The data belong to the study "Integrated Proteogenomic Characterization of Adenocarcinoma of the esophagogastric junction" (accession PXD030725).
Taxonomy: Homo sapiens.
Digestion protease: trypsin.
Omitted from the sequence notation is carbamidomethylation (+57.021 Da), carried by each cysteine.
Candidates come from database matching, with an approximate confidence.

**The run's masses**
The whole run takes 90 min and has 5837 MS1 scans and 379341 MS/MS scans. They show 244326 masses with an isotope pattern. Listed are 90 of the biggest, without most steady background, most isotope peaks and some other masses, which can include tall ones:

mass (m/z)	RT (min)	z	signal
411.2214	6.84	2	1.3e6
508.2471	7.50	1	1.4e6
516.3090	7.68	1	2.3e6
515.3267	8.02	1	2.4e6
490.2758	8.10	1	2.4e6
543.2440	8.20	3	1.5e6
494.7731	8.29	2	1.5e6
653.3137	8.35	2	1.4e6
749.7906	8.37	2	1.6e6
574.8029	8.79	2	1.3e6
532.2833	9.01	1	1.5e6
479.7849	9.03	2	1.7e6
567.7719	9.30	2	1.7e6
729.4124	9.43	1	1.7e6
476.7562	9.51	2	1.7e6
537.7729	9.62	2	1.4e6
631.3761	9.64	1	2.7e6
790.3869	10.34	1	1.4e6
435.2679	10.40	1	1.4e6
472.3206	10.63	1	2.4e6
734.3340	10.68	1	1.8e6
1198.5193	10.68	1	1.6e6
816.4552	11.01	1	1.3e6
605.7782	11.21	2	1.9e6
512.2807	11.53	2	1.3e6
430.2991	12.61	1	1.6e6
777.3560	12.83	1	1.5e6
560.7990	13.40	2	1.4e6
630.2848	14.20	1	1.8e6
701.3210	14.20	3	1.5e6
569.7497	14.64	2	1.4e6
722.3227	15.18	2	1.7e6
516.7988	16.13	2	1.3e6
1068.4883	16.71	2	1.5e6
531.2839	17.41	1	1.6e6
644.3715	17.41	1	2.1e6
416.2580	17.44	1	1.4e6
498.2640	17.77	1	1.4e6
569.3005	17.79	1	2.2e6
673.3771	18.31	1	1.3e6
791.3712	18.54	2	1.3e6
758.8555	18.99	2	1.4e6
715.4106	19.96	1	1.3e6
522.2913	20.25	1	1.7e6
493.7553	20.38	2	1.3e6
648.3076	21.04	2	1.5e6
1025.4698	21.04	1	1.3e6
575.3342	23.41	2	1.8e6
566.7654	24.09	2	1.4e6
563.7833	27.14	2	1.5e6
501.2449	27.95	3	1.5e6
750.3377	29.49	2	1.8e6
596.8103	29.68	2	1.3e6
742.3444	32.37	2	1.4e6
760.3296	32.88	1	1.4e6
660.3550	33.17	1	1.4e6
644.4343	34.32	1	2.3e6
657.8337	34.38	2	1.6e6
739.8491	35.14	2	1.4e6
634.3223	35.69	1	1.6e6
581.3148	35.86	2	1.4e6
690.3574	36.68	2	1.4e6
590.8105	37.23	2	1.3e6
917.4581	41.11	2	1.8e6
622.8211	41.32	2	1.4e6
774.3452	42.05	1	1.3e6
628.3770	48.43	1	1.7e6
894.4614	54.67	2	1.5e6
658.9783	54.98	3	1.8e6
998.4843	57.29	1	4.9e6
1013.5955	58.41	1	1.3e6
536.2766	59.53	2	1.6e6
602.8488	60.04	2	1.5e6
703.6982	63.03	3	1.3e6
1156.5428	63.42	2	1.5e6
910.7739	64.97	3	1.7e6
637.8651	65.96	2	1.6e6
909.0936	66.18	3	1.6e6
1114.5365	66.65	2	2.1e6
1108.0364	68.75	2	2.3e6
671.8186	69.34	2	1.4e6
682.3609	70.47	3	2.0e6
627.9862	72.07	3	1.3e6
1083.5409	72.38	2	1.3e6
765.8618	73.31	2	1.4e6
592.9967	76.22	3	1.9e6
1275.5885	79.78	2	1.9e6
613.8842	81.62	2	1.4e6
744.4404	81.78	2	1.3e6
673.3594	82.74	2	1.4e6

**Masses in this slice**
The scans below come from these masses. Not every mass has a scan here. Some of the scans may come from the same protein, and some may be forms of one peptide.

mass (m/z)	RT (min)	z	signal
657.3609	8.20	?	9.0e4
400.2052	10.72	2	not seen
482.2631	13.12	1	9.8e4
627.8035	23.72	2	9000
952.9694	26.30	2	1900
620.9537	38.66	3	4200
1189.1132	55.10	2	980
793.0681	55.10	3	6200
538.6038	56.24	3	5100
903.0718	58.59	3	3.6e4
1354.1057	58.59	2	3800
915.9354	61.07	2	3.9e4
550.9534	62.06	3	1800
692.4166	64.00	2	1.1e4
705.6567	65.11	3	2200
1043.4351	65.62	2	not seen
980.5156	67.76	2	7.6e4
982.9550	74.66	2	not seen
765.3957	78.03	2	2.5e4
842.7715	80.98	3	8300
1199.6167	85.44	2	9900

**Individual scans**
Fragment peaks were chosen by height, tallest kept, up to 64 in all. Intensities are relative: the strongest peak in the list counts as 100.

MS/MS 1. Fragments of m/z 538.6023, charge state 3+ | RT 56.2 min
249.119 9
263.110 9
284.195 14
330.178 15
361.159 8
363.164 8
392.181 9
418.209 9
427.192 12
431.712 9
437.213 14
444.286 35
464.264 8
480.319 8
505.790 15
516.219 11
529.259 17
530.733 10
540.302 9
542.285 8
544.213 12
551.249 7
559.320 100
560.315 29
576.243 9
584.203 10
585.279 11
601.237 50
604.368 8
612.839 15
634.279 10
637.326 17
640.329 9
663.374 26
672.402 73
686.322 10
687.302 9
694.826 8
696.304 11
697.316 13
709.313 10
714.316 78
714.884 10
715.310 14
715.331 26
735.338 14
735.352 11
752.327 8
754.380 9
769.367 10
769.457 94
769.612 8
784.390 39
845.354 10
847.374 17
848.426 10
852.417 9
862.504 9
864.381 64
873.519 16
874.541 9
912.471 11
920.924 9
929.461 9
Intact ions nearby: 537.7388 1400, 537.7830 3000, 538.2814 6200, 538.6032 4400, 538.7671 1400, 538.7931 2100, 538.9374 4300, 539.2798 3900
Peak labels:
444.29 y_4
559.32 y_5 +N[+0.9840]
672.40 y_6 +L
769.46 y_7 +P
544.21 b_4
601.24 b_5 +G
714.32 b_6 +L
845.35 b_7 +M
542.29 y_5-NH3
584.20 b_5-NH3
696.30 b_6-H2O
516.22 a_4
686.32 a_6
ID: HENYGLMPLN[+0.9840]GVLR
Est. probability: 98%
Other candidates: nothing close
Source protein: Flavin-containing monooxygenase 3 (FMO3, P31513)

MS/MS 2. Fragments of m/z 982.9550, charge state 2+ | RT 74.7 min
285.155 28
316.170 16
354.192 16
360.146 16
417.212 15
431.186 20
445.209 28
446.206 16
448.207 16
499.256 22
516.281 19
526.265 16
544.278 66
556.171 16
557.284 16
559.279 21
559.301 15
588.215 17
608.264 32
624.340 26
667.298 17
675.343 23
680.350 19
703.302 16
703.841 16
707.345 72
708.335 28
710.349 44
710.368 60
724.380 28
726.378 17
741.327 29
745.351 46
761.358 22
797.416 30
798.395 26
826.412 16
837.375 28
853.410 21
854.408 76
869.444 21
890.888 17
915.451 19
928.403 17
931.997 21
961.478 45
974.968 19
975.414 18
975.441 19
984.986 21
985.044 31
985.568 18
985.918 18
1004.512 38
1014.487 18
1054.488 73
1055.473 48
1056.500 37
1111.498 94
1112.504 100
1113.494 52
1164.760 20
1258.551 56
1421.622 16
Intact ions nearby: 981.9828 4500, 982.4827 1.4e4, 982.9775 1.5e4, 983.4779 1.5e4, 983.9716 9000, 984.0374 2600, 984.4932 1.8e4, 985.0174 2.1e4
Peak labels:
710.37 y_5
1054.49 y_8 +PCS
1111.50 y_9 +G
1258.55 y_10 +F
1421.62 y_11 +Y
890.89 y_14++ +MEV
316.17 b_3 +LAM
445.21 b_4 +E
544.28 b_5 +V
707.35 b_6 +Y
854.41 b_7 +F
526.27 b_5-H2O
516.28 a_5
826.41 a_7
1112.50 y_9 13C
ID: LAMEVYFGPCSPYQFR
Est. probability: 99%
Other candidates: nothing close
Source protein: Flavin-containing monooxygenase 3 (FMO3, P31513)

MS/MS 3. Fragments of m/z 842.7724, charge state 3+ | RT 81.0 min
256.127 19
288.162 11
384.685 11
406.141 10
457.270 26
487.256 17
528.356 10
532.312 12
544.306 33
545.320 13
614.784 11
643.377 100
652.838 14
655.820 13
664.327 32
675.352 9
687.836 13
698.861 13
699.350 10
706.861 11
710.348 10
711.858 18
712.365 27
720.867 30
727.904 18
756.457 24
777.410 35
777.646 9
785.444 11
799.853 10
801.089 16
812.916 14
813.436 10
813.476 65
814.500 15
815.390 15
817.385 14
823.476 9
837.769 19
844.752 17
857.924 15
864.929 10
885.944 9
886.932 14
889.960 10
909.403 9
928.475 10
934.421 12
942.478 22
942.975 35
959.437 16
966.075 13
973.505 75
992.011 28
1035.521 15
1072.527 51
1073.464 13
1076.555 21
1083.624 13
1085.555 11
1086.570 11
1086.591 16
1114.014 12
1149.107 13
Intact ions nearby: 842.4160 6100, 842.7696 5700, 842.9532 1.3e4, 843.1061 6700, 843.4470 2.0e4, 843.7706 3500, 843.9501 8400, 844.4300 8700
Peak labels:
457.27 y_4
544.31 y_5 +S
643.38 y_6 +V
756.46 y_7 +I
813.48 y_8 +G
973.51 y_9 +C
487.26 y_9++
1086.59 y_10 +L
727.90 y_14++
1086.57 y_20++
959.44 b_8
1072.53 b_9 +L
664.33 b_12++ +PAS
720.87 b_13++ +I
777.41 b_14++ +L
885.94 b_16++ +CG
942.48 b_17++ +I
992.01 b_18++ +V
1035.52 b_19++ +S
1149.11 b_21++ +VK
655.82 b_12-NH3++
711.86 b_13-H2O++
712.37 b_13-NH3++
1076.56 b_20-NH3++
256.13 internal-PAS
942.98 b_17++ 13C
ID: KEPVFNDELPASILCGIVSVKPN
Est. probability: 99%
Other candidates: nothing close
Source protein: Flavin-containing monooxygenase 3 (FMO3, P31513)

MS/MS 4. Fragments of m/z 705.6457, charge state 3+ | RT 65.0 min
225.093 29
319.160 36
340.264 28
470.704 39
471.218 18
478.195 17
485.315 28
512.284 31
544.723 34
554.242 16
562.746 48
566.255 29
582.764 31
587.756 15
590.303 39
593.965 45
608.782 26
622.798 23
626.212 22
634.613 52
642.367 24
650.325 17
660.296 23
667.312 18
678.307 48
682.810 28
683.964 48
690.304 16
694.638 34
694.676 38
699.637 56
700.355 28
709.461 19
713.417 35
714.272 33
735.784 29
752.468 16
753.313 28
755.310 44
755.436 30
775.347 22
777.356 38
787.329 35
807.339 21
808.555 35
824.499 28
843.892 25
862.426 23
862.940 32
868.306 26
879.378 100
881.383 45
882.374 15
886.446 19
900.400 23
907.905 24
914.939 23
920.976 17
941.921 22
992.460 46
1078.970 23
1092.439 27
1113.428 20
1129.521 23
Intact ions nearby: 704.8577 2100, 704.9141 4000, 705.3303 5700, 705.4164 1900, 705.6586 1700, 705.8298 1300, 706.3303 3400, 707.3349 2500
Peak labels:
879.38 y_7
992.46 y_8 +I
1129.52 y_9 +H
608.78 y_10++ +S
775.35 y_12++ +WF
843.89 y_13++ +H
907.91 y_14++ +Q
566.26 b_4
690.30 y_5-NH3
881.38 b_6-H2O
882.37 b_6-NH3
699.64 prec-H2O+++
471.22 internal-HWF
ID: NWQHWFSHIGDWCVSR
Est. probability: 90%
Other candidates: nothing close
Source protein: Valine--tRNA ligase, mitochondrial (VARS2, Q5ST30)

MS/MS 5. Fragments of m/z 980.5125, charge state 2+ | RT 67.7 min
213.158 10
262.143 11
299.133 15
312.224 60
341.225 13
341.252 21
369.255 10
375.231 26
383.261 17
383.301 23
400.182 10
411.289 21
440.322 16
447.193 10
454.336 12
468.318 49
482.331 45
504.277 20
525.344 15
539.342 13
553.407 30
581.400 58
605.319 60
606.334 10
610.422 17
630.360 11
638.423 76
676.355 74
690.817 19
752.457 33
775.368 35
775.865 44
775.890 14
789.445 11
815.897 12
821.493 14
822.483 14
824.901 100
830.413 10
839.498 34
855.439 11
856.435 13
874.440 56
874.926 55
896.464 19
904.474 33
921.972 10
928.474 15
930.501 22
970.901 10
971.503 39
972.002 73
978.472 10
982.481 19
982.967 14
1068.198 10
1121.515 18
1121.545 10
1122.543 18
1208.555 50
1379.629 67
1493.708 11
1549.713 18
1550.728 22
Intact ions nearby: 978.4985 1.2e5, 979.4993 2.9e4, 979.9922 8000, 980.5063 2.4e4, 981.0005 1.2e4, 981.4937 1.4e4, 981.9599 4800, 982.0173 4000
Peak labels:
375.23 y_3 +LSR
504.28 y_4 +E
605.32 y_5 +T
676.36 y_6 +A
789.45 y_7 +I
904.47 y_8 +D
1121.52 y_10 +GC
1208.56 y_11 +S
1379.63 y_13 +GN
1549.71 y_15 +GL
775.37 y_15++
824.90 y_16++ +V
874.44 y_17++ +V
213.16 b_2 +VL
312.22 b_3 +V
411.29 b_4 +V
468.32 b_5 +G
581.40 b_6 +L
638.42 b_7 +G
752.46 b_8 +N
839.50 b_9 +S
815.90 y_16-H2O++
921.97 y_18-H2O++
821.49 b_9-H2O
822.48 b_9-NH3
383.30 a_4
440.32 a_5
553.41 a_6
971.50 prec-H2O++
972.00 prec-NH3++
775.87 y_15++ 13C
1550.73 y_15 13C
ID: VLVVGLGNSGCDIATELSR
Est. probability: 99%
Other candidates: nothing close
Source protein: Flavin-containing monooxygenase 3 (FMO3, P31513)

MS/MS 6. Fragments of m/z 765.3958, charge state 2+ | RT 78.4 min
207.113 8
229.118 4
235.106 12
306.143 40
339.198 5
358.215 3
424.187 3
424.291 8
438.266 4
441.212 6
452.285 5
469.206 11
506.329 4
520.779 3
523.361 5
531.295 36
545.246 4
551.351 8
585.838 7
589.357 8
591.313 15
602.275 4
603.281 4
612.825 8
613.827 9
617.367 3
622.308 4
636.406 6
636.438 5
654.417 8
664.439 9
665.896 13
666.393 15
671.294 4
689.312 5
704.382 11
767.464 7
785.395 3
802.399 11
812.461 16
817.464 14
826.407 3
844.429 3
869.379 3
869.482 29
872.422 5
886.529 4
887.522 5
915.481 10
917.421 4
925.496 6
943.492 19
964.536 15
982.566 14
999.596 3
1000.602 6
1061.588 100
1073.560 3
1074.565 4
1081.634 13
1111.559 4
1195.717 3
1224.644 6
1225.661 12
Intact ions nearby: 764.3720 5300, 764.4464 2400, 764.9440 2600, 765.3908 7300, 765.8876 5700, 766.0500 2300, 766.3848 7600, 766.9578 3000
Peak labels:
589.36 y_5
704.38 y_6 +D
817.46 y_7 +L
964.54 y_8 +F
1061.59 y_9 +P
531.30 y_9++
1224.64 y_10 +Y
612.83 y_10++
235.11 b_2 +SF
306.14 b_3 +A
469.21 b_4 +Y
826.41 b_7 +PFL
207.11 a_2
441.21 a_4
229.12 internal-LD
602.28 internal-PFLDE
689.31 internal-PFLDES
ID: SFAYPFLDESIIK
Est. probability: 99%
Other candidates: nothing close
Source protein: Flavin-containing monooxygenase 3 (FMO3, P31513)

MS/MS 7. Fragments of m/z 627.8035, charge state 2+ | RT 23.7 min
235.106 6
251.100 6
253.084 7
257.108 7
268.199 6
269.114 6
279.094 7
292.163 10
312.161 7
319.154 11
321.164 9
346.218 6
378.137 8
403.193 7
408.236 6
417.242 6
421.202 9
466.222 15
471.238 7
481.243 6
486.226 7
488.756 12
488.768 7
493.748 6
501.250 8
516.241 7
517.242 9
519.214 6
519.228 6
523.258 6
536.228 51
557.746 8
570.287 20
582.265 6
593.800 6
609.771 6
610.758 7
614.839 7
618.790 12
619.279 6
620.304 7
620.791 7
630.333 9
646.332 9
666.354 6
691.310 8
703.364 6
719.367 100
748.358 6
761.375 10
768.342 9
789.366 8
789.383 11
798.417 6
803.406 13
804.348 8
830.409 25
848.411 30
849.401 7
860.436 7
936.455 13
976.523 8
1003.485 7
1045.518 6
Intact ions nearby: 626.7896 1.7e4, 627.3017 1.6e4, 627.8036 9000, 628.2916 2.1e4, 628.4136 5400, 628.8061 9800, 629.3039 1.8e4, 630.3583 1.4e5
Peak labels:
319.15 y_3 +N[+0.9840]GK
466.22 y_4 +F
719.37 y_7 +PGV
848.41 y_8 +E
976.52 y_9 +K
488.76 y_9++
570.29 y_10++ +Y
279.09 b_2 +DY
536.23 b_4 +KE
789.38 b_7 +PGV
936.46 b_8 +F
830.41 y_8-H2O
519.21 b_4-NH3
517.24 b_9-H2O++
251.10 a_2
761.38 a_7
618.79 prec-H2O++
619.28 prec-NH3++
292.16 internal-YK
516.24 internal-PGVFN[+0.9840]
ID: DYKEPGVFN[+0.9840]GK
Est. probability: 85%
Other candidates: nothing close
Source protein: Flavin-containing monooxygenase 3 (FMO3, P31513)

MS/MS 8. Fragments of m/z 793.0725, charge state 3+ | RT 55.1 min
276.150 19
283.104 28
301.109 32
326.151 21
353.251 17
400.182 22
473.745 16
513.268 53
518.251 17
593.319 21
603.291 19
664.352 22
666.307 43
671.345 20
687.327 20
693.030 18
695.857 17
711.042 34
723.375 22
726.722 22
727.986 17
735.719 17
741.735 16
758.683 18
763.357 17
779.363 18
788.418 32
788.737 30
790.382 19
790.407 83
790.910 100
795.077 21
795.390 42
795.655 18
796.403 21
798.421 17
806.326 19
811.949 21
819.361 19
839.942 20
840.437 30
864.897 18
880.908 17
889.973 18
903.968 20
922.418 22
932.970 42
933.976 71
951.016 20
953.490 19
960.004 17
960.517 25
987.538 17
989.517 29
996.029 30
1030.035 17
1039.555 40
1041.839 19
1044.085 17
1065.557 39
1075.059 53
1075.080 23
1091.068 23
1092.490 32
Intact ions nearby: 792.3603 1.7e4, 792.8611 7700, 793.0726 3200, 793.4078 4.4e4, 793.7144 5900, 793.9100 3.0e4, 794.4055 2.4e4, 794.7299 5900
Peak labels:
790.41 y_16++
839.94 y_17++ +V
932.97 y_18++ +W
989.52 y_19++ +L
301.11 b_3 +GDQ
400.18 b_4 +V
513.27 b_5 +L
798.42 b_7 +WV
1030.04 y_20-H2O++
283.10 b_3-H2O
790.91 y_16++ 13C
840.44 y_17++ 13C
ID: GDQVLWVPGSDHAGIATQAVVEK
Est. probability: 60%
Other candidates: nothing close
Source protein: Valine--tRNA ligase, mitochondrial (VARS2, Q5ST30), if the peptide is right

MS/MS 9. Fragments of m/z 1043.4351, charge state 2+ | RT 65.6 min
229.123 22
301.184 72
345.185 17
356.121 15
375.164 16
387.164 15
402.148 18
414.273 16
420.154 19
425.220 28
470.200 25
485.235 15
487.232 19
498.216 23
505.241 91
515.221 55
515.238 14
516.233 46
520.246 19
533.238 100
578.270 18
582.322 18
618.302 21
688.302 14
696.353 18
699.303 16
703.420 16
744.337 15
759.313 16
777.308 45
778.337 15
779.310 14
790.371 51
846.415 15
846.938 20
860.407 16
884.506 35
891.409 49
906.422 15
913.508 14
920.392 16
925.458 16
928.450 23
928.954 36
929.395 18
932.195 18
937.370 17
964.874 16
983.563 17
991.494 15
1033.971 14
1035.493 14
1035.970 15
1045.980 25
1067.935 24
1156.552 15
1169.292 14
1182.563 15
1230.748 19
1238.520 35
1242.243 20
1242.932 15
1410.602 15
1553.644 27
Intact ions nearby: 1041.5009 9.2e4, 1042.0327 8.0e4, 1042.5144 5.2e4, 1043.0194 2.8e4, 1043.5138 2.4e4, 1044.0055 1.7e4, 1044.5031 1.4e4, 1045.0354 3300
Peak labels:
618.30 y_5
1238.52 y_10
1553.64 y_13 +PSM
777.31 y_13++
420.15 b_4
533.24 b_5 +L
402.15 b_4-H2O
515.22 b_5-H2O
699.30 b_7-H2O
505.24 a_5
ID: GTCTLPSMEDMMNDINEK
Est. probability: 60%
Other candidates: nothing close
Source protein: Flavin-containing monooxygenase 3 (FMO3, P31513), if the peptide is right

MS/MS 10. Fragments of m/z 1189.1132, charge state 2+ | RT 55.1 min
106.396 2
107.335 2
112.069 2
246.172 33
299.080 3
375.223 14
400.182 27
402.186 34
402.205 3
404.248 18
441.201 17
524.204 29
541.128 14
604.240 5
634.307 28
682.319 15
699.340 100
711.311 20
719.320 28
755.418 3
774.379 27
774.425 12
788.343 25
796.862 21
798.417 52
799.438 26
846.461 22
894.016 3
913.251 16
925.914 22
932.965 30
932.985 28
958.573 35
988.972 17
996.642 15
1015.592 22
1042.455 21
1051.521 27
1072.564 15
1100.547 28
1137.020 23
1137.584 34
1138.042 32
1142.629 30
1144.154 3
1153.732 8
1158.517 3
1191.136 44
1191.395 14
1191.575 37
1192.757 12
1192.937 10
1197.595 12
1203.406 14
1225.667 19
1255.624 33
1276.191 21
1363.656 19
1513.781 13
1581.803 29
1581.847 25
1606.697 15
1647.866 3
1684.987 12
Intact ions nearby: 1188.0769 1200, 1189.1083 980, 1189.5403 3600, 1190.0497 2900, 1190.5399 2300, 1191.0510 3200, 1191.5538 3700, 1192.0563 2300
Peak labels:
375.22 y_3 +VEK
774.43 y_7
958.57 y_9 +IA
1015.59 y_10 +G
932.99 y_18++
400.18 b_4
699.34 b_6 +LW
798.42 b_7 +V
1051.52 b_21++
682.32 b_6-NH3
ID: GDQVLWVPGSDHAGIATQAVVEK
Est. probability: 90%
Other candidates: nothing close
Source protein: Valine--tRNA ligase, mitochondrial (VARS2, Q5ST30)

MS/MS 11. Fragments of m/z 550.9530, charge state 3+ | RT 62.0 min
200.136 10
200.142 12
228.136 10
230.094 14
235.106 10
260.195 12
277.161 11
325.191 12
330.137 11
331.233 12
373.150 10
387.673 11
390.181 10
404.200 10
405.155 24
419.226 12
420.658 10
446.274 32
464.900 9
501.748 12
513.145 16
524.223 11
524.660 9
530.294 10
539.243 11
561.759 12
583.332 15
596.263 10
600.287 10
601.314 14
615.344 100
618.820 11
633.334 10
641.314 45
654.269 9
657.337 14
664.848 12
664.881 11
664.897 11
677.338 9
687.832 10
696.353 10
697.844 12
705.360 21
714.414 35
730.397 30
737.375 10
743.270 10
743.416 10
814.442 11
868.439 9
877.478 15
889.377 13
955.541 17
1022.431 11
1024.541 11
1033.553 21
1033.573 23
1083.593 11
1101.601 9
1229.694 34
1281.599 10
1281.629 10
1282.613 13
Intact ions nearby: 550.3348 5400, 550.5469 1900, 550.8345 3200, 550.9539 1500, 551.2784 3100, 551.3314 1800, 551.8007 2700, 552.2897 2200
Peak labels:
260.20 y_2 +LK
446.27 y_3 +W
583.33 y_4 +H
730.40 y_5 +F
877.48 y_6 +F
1024.54 y_7 +F
1281.63 y_9 +PC
641.31 y_9++
705.36 y_10++ +K
696.35 b_10++
687.83 b_10-NH3++
405.16 internal-PCF
ID: LQKPCFFFHWLK
Est. probability: 99%
Other candidates: nothing close
Source protein: Flavin-containing monooxygenase 3 (FMO3, P31513)

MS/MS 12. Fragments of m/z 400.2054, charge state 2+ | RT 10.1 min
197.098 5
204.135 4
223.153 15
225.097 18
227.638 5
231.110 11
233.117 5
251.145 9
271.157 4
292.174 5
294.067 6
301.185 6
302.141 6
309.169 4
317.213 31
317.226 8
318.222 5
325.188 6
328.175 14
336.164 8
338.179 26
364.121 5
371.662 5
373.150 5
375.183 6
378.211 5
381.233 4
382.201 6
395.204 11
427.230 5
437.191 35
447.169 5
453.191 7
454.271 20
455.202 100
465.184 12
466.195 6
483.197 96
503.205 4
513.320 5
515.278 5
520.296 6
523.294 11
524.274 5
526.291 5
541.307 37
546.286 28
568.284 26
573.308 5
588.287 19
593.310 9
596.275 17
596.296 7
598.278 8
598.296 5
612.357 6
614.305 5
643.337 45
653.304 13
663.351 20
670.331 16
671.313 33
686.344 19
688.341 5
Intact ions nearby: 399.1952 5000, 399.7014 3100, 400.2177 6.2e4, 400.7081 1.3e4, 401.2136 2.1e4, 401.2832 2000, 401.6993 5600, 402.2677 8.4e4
Peak labels:
204.14 y_2 +GK
317.21 y_3 +L
454.27 y_4 +H
227.64 y_4++
541.31 y_5 +S
271.16 y_5++
483.20 b_4
596.28 b_5 +L
653.30 b_6 +G
523.29 y_5-H2O
524.27 y_5-NH3
465.18 b_4-H2O
231.11 a_2
455.20 a_4
568.28 a_5
338.18 internal-SHL
395.20 internal-SHLG
ID: [-18.0106]-EFSHLGK
Est. probability: 45%
Other candidates: nothing close
Source protein: Vitamin D-binding protein (GC, P02774), if the peptide is right

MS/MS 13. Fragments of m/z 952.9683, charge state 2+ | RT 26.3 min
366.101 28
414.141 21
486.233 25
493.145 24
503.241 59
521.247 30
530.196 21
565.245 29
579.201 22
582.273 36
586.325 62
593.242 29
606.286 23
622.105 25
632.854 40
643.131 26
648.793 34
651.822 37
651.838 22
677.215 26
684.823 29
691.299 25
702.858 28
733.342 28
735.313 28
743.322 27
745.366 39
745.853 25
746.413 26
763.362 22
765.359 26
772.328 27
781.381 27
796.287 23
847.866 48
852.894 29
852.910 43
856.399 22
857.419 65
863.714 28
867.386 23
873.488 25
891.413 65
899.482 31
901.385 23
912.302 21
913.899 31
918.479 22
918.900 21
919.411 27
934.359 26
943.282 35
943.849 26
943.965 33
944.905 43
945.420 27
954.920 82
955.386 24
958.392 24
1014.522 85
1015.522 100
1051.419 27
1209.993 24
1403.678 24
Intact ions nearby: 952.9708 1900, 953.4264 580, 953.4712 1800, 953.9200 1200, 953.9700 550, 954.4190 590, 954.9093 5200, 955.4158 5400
Peak labels:
586.33 y_5
1014.52 y_9
745.37 y_13++
852.91 y_16++ +GAS
503.24 b_6
763.36 b_8 +PY
891.41 b_9 +Q
943.97 prec-H2O++
1015.52 y_9 13C
ID: ISGASSPYQPTTEPVSQR
Est. probability: 70%
Other candidates: nothing close
Source protein: CKLF-like MARVEL transmembrane domain-containing protein 4 (CMTM4, Q8IZR5), if the peptide is right

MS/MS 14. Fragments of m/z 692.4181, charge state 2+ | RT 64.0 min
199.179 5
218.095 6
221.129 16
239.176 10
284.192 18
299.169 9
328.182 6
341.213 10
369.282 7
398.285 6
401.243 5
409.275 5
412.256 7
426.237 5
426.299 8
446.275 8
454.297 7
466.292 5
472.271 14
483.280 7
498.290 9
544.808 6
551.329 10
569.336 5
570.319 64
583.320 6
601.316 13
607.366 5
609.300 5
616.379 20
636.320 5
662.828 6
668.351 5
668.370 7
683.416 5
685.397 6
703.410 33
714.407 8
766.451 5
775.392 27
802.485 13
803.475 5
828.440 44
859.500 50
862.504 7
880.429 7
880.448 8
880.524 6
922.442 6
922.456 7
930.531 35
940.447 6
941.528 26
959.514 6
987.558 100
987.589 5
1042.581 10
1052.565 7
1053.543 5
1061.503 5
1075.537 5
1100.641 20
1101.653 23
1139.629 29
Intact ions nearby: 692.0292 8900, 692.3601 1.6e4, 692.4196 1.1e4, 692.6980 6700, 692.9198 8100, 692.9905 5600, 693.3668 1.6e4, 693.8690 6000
Peak labels:
446.28 y_4
616.38 y_6 +GL
703.41 y_7 +S
802.49 y_8 +V
859.50 y_9 +G
930.53 y_10 +A
987.56 y_11 +G
1100.64 y_12 +I
607.37 y_13++ +I
284.19 b_3 +VAI
454.30 b_5 +IG
685.40 y_7-H2O
683.42 prec-H2O++
299.17 internal-IGAG
1101.65 y_12 13C
ID: VAIIGAGVSGLASIR
Est. probability: 99%
Other candidates: nothing close
Source protein: Flavin-containing monooxygenase 3 (FMO3, P31513)

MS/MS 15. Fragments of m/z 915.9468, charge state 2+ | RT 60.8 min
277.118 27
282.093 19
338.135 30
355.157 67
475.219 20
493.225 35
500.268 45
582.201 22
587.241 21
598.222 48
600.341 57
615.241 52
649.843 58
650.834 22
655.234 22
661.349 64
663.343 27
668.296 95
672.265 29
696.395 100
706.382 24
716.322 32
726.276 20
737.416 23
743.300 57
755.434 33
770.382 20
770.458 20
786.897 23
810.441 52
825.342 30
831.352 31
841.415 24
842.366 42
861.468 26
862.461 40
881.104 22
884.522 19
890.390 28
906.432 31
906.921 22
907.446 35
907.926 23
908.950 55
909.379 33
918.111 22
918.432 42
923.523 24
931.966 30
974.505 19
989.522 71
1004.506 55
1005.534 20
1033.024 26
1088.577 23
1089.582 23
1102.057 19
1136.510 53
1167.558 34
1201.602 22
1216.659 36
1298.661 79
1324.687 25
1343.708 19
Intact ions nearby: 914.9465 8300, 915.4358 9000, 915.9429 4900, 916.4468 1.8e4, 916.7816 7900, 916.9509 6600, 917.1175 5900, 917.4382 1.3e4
Peak labels:
661.35 y_6
861.47 y_8 +SI
989.52 y_9 +Q
1088.58 y_10 +V
1216.66 y_12 +GA
355.16 b_3 +[+26.0157]-QAE
615.24 b_5 +ME
672.27 b_6 +G
743.30 b_7 +A
842.37 b_8 +V
338.14 b_3-NH3
598.22 b_5-NH3
655.23 b_6-NH3
726.28 b_7-NH3
825.34 b_8-NH3
907.45 prec-NH3++
1089.58 y_10 13C
ID: [+26.0157]-QAEMEGAVQSIQGELSK
Est. probability: 40%
Other candidates: nothing close
Source protein: Caveolae-associated protein 1 (CAVIN1, Q6NZI2), if the peptide is right

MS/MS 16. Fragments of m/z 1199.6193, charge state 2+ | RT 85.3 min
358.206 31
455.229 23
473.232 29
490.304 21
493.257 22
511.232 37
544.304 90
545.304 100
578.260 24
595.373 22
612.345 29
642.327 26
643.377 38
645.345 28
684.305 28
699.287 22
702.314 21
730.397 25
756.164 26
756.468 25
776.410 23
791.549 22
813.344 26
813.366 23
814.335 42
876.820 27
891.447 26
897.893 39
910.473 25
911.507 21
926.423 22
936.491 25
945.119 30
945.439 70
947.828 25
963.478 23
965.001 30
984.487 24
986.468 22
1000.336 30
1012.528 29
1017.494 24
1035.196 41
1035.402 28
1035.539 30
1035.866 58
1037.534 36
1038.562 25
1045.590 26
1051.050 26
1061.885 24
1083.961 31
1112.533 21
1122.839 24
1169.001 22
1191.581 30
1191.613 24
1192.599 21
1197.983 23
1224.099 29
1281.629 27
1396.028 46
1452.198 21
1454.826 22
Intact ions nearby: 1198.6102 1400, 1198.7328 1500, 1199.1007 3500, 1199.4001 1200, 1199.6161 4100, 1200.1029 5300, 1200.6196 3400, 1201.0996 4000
Compared with scan 3, this peptide measures about 128.07 Da lighter. Shared peaks include scan 3's y_5, y_6 and y_7.
Peak labels:
358.21 y_3 +KPN
544.30 y_5 +SV
643.38 y_6 +V
756.47 y_7 +I
1454.83 y_14
473.23 b_4
702.31 b_6 +ND
1112.53 b_10
455.23 b_4-H2O
684.31 b_6-H2O
813.34 b_7-H2O
814.34 b_7-NH3
926.42 b_8-H2O
642.33 internal-PASILC
ID: EPVFNDELPASILCGIVSVKPN
Est. probability: 85%
Other candidates: nothing close
Source protein: Flavin-containing monooxygenase 3 (FMO3, P31513)

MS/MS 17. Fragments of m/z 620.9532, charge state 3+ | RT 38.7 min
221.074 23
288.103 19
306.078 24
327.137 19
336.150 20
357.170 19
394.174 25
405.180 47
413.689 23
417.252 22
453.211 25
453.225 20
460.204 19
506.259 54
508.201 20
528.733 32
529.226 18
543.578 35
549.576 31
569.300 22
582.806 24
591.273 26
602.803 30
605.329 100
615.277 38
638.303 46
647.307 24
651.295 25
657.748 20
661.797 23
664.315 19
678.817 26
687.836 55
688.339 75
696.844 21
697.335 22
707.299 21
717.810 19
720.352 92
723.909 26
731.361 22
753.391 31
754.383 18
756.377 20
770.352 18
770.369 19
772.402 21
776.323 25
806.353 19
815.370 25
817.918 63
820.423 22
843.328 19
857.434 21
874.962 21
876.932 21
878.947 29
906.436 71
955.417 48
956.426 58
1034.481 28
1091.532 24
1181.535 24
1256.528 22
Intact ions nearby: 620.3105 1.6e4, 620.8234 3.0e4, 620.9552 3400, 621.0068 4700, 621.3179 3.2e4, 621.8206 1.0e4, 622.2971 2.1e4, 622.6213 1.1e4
Peak labels:
506.26 y_4
605.33 y_5 +V
720.35 y_6 +D
906.44 y_7 +W
1034.48 y_8 +Q
1091.53 y_9 +G
647.31 y_11++ +TT
770.35 b_7
955.42 b_9 +GQ
1256.53 b_11 +WD
638.30 y_11-H2O++
651.30 b_6-H2O
405.18 b_8-H2O++
615.28 prec-NH3+++
956.43 b_9 13C
ID: HPDFATTGQWDVTTER
Est. probability: 90%
Other candidates: nothing close
Source protein: Flavin-containing monooxygenase 3 (FMO3, P31513)

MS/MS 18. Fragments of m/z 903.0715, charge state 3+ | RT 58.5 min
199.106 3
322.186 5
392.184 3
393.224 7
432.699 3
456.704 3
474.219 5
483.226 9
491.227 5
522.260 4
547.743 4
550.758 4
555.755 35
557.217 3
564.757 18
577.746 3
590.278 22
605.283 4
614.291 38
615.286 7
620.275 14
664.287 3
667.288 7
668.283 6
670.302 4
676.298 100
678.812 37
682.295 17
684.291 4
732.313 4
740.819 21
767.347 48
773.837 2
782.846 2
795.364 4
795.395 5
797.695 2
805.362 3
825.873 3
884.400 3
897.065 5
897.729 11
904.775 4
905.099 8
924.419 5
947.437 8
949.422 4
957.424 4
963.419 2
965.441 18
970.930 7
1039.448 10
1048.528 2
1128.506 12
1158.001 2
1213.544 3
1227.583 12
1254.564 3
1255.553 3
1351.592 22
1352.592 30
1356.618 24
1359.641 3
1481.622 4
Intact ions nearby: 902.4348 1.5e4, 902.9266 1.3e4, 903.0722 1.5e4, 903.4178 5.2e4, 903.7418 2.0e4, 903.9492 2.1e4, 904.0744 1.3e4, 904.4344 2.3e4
Peak labels:
322.19 y_2 +FR
393.22 y_3 +A
522.26 y_4 +E
682.30 y_5 +C
924.42 y_7 +EI
1039.45 y_8 +D
1351.59 y_11 +PTN
676.30 y_11++
740.82 y_12++ +E
970.93 y_16++
620.28 b_5
767.35 b_6 +F
432.70 b_7++ +P
965.44 b_8 +T
483.23 b_8++
1128.51 b_9 +Y
564.76 b_9++
1227.58 b_10 +V
614.29 b_10++
1356.62 b_11 +E
678.81 b_11++
1158.00 b_19++
664.29 y_5-H2O
667.29 y_11-H2O++
732.31 y_12-NH3++
947.44 b_8-H2O
555.76 b_9-H2O++
605.28 b_10-H2O++
670.30 b_11-NH3++
825.87 b_14-H2O++
897.07 prec-H2O+++
199.11 internal-PT
557.22 internal-PTNDE
590.28 internal-PTYVE
1352.59 y_11 13C
ID: HQPQEFPTYVEPTNDEICEAFR
Est. probability: 99%
Other candidates: nothing close
Source protein: Vitamin D-binding protein (GC, P02774)

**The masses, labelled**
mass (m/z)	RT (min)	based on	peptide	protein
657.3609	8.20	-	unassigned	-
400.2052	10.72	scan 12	[-18.0106]-EFSHLGK (only a guess)	GC, if the peptide is right
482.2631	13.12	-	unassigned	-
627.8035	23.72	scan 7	DYKEPGVFN[+0.9840]GK	FMO3
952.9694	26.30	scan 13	ISGASSPYQPTTEPVSQR (uncertain)	CMTM4, if the peptide is right
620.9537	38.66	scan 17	HPDFATTGQWDVTTER	FMO3
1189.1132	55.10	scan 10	GDQVLWVPGSDHAGIATQAVVEK	VARS2
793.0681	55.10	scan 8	GDQVLWVPGSDHAGIATQAVVEK (uncertain)	VARS2, if the peptide is right
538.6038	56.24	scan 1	HENYGLMPLN[+0.9840]GVLR	FMO3
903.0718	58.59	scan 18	HQPQEFPTYVEPTNDEICEAFR	GC
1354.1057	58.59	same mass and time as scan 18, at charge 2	HQPQEFPTYVEPTNDEICEAFR	GC
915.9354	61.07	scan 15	[+26.0157]-QAEMEGAVQSIQGELSK (only a guess)	CAVIN1, if the peptide is right
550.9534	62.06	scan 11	LQKPCFFFHWLK	FMO3
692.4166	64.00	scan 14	VAIIGAGVSGLASIR	FMO3
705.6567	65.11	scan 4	NWQHWFSHIGDWCVSR	VARS2
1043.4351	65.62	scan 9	GTCTLPSMEDMMNDINEK (uncertain)	FMO3, if the peptide is right
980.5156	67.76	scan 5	VLVVGLGNSGCDIATELSR	FMO3
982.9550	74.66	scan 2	LAMEVYFGPCSPYQFR	FMO3
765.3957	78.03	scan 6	SFAYPFLDESIIK	FMO3
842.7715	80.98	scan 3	KEPVFNDELPASILCGIVSVKPN	FMO3
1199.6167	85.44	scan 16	EPVFNDELPASILCGIVSVKPN	FMO3

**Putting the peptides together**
- Scans 1, 2, 3, 5, 6, 7, 11, 14, 16 and 17: 10 peptides of Flavin-containing monooxygenase 3 (FMO3, P31513). These scans cover residues 5-19, 116-131, 175-185, 187-205, 266-302, 332-344, 457-472 and 505-516 of its 532 residues. Scan 9 may belong here too.
- Scans 4 and 10: 2 peptides of Valine--tRNA ligase, mitochondrial (VARS2, Q5ST30). These scans cover residues 174-196 and 510-525 of its 1063 residues. Scan 8 may belong here too.